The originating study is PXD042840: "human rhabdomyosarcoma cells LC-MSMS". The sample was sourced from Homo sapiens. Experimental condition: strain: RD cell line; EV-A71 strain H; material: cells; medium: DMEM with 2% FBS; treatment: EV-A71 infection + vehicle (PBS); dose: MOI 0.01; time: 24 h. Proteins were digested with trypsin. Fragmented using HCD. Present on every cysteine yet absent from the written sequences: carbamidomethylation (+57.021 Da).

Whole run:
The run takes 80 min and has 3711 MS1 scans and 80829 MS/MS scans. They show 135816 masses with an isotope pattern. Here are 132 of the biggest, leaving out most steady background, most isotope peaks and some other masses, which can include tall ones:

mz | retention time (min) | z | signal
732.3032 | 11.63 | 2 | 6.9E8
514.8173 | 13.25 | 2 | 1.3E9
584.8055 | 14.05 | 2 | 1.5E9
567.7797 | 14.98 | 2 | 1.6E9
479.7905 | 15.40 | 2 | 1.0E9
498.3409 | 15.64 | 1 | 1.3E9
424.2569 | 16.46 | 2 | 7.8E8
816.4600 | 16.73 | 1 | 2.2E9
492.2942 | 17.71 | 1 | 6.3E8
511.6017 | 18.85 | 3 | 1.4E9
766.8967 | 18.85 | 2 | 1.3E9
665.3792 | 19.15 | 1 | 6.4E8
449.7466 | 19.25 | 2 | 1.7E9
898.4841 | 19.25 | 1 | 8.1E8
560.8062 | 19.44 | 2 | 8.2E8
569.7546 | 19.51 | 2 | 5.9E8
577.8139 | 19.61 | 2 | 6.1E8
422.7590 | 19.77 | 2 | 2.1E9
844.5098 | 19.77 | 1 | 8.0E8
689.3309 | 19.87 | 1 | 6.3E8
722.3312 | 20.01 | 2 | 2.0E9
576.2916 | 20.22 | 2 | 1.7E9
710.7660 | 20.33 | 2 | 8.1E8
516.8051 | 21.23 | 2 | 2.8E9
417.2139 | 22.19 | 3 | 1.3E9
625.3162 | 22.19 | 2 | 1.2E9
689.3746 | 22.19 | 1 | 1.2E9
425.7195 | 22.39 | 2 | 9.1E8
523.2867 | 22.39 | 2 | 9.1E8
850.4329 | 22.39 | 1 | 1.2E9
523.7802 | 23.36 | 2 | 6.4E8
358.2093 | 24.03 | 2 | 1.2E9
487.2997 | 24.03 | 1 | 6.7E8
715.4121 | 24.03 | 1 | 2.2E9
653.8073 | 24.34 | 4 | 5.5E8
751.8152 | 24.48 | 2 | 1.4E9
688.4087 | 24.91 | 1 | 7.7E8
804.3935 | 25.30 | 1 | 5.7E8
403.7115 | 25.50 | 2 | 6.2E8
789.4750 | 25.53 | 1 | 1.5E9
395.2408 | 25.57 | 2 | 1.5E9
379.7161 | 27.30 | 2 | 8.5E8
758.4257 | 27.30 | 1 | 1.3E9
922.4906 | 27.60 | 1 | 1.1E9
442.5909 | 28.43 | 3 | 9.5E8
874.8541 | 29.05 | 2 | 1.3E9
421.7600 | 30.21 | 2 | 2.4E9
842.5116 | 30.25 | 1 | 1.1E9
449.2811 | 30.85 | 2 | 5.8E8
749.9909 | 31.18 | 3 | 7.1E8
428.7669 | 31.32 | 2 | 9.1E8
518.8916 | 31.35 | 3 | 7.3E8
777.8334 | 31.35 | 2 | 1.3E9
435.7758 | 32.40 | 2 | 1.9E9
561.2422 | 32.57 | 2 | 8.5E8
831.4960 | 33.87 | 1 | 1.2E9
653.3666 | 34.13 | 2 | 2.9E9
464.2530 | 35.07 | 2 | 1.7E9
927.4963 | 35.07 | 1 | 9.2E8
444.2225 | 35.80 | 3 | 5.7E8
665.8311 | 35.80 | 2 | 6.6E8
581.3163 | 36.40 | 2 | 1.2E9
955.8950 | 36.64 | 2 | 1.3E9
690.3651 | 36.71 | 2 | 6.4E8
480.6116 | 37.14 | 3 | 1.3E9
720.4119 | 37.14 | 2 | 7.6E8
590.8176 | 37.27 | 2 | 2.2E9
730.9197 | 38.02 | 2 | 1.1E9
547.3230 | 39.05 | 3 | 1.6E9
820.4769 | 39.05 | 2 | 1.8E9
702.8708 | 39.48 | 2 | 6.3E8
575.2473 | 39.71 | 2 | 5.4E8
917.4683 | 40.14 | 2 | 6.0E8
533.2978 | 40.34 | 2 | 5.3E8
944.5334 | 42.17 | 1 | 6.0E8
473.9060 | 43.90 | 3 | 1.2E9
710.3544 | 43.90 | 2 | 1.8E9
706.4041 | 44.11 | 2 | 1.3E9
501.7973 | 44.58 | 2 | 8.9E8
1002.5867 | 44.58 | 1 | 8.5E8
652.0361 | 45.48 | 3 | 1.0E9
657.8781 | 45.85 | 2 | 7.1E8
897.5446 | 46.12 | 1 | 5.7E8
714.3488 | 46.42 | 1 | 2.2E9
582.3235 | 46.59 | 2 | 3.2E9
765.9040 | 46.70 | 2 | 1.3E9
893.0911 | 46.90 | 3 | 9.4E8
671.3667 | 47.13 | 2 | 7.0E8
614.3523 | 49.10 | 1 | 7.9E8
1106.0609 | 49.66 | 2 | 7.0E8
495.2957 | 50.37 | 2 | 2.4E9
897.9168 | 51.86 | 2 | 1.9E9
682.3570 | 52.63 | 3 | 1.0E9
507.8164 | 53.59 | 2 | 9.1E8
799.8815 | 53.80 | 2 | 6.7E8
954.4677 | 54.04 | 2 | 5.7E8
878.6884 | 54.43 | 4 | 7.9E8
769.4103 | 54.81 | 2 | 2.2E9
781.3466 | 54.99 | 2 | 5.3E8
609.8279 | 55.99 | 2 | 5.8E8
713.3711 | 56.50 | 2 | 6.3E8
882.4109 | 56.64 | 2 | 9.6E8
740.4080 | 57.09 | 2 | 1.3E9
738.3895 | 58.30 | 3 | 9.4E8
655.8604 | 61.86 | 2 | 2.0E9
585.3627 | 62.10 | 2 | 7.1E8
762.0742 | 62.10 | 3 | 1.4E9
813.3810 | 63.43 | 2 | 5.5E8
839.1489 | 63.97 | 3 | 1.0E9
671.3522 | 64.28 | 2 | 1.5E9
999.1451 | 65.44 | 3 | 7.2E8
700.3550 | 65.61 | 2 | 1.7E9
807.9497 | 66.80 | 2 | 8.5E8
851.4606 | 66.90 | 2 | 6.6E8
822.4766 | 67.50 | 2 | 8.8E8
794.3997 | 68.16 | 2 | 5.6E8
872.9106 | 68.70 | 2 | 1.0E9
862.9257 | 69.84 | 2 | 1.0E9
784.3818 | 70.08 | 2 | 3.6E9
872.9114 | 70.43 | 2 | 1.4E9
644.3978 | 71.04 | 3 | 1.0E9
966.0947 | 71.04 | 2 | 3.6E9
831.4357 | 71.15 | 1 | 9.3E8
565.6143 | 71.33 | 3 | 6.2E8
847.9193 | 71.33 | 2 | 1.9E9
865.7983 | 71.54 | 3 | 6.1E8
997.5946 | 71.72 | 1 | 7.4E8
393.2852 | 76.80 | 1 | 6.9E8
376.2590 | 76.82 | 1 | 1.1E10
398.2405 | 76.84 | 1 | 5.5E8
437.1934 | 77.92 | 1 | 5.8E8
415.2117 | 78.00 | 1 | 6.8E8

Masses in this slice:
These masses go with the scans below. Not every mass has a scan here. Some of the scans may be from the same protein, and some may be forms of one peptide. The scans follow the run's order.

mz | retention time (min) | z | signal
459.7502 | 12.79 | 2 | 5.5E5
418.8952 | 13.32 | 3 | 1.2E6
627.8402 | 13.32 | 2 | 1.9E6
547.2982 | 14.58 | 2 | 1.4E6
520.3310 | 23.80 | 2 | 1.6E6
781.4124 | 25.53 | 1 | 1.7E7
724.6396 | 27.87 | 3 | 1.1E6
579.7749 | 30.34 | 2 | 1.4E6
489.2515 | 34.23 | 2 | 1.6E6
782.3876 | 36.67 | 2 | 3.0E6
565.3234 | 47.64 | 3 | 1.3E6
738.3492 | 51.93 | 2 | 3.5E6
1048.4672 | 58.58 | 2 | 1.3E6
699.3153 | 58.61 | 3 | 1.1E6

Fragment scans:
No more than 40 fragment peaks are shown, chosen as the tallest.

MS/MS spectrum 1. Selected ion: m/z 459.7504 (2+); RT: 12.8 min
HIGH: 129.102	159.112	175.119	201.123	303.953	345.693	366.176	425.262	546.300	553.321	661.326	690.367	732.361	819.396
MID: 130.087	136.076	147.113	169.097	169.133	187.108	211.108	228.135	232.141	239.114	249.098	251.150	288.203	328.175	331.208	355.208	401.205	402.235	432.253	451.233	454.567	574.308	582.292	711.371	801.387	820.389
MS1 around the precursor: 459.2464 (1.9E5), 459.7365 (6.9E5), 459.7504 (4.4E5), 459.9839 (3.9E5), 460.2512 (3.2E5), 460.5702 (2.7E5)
Proposed sequence: DLHQHLR
Assignment confidence: near certain
Assigned peaks:
- 175.119: y1
- 201.123: a2
- 211.108: b2-H2O
- 251.150: internal LH
- 288.203: y2
- 345.693: y5++
- 366.176: b3
- 402.235: y6++
- 425.262: y3
- 451.233: precursor-NH3++
- 553.321: y4

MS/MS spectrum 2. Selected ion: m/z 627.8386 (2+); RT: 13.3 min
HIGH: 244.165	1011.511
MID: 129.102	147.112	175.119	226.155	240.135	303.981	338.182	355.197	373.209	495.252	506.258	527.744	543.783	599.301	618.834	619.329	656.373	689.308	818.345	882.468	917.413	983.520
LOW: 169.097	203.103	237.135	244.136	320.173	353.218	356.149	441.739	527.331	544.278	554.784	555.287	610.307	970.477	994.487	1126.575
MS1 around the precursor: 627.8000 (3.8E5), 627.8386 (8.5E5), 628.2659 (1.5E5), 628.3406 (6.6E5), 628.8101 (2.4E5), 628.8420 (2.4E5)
Proposed sequence: KRLEEPEEPK
Assignment confidence: near certain
Assigned peaks:
- 129.102: y1-H2O
- 147.112: y1
- 226.155: y2-H2O
- 244.165: y2
- 320.173: b5-NH3++
- 355.197: y3-H2O
- 373.209: y3
- 441.739: b7++
- 506.258: b8++
- 527.331: b4
- 554.784: b9++
- 555.287: b9++ 13C
- 599.301: y5
- 618.834: precursor-H2O++
- 619.329: precursor-NH3++
- 656.373: b5
- 882.468: b7
- 970.477: y8
- 983.520: a8
- 994.487: b8-NH3
- 1011.511: b8
- 1126.575: y9

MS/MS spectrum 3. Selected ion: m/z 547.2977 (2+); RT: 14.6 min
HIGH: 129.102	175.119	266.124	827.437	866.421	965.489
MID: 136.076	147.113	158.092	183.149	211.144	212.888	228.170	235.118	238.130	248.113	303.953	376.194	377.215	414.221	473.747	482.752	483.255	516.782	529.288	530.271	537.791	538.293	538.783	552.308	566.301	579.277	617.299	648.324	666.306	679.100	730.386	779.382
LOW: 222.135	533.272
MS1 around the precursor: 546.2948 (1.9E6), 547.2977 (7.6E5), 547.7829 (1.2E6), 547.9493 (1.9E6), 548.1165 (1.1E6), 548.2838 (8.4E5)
Proposed sequence: KVSLSSDTTR
Assignment confidence: near certain
Assigned peaks:
- 158.092: y1-NH3
- 175.119: y1
- 211.144: b2-NH3
- 228.170: b2
- 377.215: y3
- 483.255: y9++
- 538.293: precursor-H2O++
- 538.783: precursor-NH3++
- 579.277: y5
- 666.306: y6
- 779.382: y7
- 866.421: y8
- 965.489: y9

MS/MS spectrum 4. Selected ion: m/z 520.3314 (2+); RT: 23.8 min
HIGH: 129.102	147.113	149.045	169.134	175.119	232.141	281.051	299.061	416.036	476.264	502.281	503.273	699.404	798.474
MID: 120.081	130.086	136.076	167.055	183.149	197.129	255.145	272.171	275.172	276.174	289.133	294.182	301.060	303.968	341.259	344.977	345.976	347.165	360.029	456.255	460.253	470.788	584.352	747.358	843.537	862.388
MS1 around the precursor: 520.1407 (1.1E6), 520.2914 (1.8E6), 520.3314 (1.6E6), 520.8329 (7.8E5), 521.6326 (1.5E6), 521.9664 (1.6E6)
Proposed sequence: PVDKIVLQK
Assignment confidence: toss-up
Assigned peaks:
- 129.102: y1-H2O
- 130.086: y1-NH3
- 147.113: y1
- 169.134: a2
- 197.129: b2
- 275.172: y2
- 843.537: y7

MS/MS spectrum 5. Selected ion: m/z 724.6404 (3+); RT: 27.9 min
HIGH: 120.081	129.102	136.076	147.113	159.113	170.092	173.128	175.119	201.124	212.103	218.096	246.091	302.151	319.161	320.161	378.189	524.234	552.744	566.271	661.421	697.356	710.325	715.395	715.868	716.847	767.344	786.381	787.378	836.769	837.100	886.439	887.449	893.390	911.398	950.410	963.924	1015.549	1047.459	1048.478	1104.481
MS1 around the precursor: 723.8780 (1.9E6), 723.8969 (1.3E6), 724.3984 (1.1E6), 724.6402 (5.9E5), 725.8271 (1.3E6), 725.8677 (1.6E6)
Proposed sequence: NMGGPYGGGNYGPGGS[Dehydrated]GGSGGYGGR
Assignment confidence: toss-up
Assigned peaks:
- 136.076: imm(Y)
- 175.119: y1
- 212.103: internal GGP
- 218.096: a2
- 246.091: b2
- 524.234: y13++
- 552.744: y14++
- 566.271: y6
- 710.325: y8
- 767.344: y9
- 893.390: y11
- 950.410: y12
- 1047.459: y13
- 1104.481: y14

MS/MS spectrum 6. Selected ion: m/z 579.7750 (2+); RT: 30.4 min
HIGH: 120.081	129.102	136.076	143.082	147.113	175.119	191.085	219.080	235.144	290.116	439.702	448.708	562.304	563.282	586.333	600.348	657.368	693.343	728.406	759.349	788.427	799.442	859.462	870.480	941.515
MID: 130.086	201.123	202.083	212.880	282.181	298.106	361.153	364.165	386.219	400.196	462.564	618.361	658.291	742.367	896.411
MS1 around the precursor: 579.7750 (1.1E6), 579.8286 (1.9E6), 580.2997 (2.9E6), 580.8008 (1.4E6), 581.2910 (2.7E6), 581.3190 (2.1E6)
Proposed sequence: YVHTFFGCK
Assignment confidence: near certain
Assigned peaks:
- 120.081: imm(F)
- 129.102: y1-H2O
- 130.086: y1-NH3
- 136.076: imm(Y)
- 147.113: y1
- 235.144: a2
- 290.116: y2-NH3
- 364.165: y3
- 400.196: b3
- 439.702: y7-H2O++
- 448.708: y7++
- 759.349: y6
- 896.411: y7

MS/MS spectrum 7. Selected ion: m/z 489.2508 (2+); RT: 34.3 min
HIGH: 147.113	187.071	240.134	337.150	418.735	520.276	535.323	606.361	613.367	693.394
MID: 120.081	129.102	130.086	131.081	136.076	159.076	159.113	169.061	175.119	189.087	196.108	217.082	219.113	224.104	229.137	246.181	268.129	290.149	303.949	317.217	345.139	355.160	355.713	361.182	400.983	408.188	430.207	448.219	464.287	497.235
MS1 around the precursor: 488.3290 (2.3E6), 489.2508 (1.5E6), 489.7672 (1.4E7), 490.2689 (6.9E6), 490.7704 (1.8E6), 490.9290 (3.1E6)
Proposed sequence: TDQLPFEK
Assignment confidence: near certain
Assigned peaks:
- 120.081: imm(F)
- 129.102: y1-H2O
- 130.086: y1-NH3
- 147.113: y1
- 189.087: a2
- 217.082: b2
- 345.139: b3
- 430.207: y7-NH3++
- 520.276: y4
Apparently also in the isolation window: EGVSAAFAVK [z=2] - b2 187.071, y2 246.181, y3 317.217, y4 464.287, y5 535.323, y6 606.361, y7 693.394

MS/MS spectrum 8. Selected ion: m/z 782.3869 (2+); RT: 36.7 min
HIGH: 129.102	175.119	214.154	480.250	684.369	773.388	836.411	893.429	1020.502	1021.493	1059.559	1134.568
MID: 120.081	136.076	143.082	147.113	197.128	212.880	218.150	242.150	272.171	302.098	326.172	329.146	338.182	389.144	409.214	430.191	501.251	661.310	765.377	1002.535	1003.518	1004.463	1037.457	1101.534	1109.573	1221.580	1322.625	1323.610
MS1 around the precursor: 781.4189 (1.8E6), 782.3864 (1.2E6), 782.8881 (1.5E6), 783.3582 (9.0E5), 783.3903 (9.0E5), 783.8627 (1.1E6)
Proposed sequence: AAADTLQGPMQAAYR
Assignment confidence: near certain
Assigned peaks:
- 136.076: imm(Y)
- 143.082: b2
- 175.119: y1
- 214.154: internal LQ-CO
- 242.150: internal LQ
- 329.146: b4
- 338.182: y2
- 409.214: y3
- 430.191: b5
- 480.250: y4
- 773.388: precursor-H2O++
- 836.411: y7
- 893.429: y8
- 1004.463: y9-NH3
- 1021.493: y9
- 1134.568: y10

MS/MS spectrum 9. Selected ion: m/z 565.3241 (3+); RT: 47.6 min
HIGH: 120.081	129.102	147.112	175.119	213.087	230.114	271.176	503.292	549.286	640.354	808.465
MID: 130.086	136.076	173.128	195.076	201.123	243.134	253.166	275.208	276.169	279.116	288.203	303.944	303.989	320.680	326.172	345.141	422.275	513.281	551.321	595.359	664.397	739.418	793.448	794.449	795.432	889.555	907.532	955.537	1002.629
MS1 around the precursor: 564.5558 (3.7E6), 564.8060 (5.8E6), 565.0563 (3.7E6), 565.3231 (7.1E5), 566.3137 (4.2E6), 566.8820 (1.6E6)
Proposed sequence: IRPDIVNFVHTNLR
Assignment confidence: near certain
Assigned peaks:
- 120.081: imm(F)
- 175.119: y1
- 213.087: internal PD
- 253.166: b2-NH3
- 271.176: y2-NH3
- 288.203: y2
- 320.680: y5++
- 326.172: internal PDI
- 503.292: y4
- 595.359: b5
- 640.354: y5
- 739.418: y6
- 808.465: b7
- 955.537: b8

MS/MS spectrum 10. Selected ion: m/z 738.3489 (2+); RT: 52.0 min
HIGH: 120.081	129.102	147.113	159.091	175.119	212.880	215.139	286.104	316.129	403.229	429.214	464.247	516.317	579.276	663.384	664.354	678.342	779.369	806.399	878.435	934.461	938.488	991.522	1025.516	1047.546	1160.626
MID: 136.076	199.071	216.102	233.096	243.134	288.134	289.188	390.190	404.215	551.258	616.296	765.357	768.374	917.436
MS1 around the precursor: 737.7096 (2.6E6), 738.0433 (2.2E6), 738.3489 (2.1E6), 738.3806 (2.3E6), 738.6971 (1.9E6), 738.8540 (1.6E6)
Proposed sequence: DTSFSGLSLEEYK
Assignment confidence: very likely
Assigned peaks:
- 120.081: imm(F)
- 129.102: y1-H2O
- 136.076: imm(Y)
- 147.113: y1
- 199.071: b2-H2O
- 286.104: b3-H2O
- 768.374: y6
- 938.488: y8
- 1025.516: y9
Apparently also in the isolation window: LGEHNIDVLEGNEQFINAAK [z=3] - y3 289.188, y4 403.229, y5 516.317, b5 551.258, y6 663.384, b7 779.369, b8 878.435, b9 991.522

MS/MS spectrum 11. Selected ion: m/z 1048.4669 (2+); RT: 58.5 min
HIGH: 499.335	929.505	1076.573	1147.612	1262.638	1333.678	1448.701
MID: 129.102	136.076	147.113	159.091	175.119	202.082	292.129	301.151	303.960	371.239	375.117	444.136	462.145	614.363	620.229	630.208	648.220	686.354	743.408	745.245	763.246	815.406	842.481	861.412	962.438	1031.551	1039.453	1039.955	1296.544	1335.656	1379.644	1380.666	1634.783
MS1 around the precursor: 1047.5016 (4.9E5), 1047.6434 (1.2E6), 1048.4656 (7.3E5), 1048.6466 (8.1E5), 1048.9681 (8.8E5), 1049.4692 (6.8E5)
Proposed sequence: GDSDSWDADAFSVEDPVRK
Assignment confidence: near certain
Assigned peaks:
- 129.102: y1-H2O
- 147.113: y1
- 159.091: imm(W)
- 375.117: b4
- 444.136: b5-H2O
- 462.145: b5
- 499.335: y4
- 614.363: y5
- 620.229: a6
- 630.208: b6-H2O
- 648.220: b6
- 743.408: y6
- 745.245: b7-H2O
- 763.246: b7
- 842.481: y7
- 861.412: y15++
- 929.505: y8
- 962.438: y17++
- 1039.453: precursor-H2O++
- 1039.955: precursor-NH3++
- 1076.573: y9
- 1147.612: y10
- 1262.638: y11
- 1333.678: y12
- 1448.701: y13
- 1634.783: y14

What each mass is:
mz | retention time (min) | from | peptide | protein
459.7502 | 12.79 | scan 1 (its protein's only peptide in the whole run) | DLHQHLR | VMA12 (rests on one peptide)
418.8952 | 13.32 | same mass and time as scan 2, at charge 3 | KRLEEPEEPK | EIF3J
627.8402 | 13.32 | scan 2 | KRLEEPEEPK | EIF3J
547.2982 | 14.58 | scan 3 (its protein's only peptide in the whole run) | KVSLSSDTTR | RAD51AP1 (rests on one peptide)
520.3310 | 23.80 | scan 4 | PVDKIVLQK (only a guess) | HNRNPA2B1, if the peptide is right
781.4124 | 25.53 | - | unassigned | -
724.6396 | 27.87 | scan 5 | NMGGPYGGGNYGPGGS[Dehydrated]GGSGGYGGR (only a guess) | HNRNPA2B1, if the peptide is right
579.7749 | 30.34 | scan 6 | YVHTFFGCK | QSOX2
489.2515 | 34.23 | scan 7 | TDQLPFEK | DUSP12
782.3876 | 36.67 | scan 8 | AAADTLQGPMQAAYR | EDC4
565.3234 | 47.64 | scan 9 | IRPDIVNFVHTNLR | RPL4
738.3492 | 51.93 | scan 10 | DTSFSGLSLEEYK | UQCC2
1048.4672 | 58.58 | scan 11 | GDSDSWDADAFSVEDPVRK | EIF3J
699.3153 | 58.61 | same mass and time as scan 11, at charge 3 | GDSDSWDADAFSVEDPVRK | EIF3J

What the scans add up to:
- Scans 2 and 11: 2 peptides of Eukaryotic translation initiation factor 3 subunit J (EIF3J, O75822). These scans cover residues 9-27 and 97-106 of its 258 residues.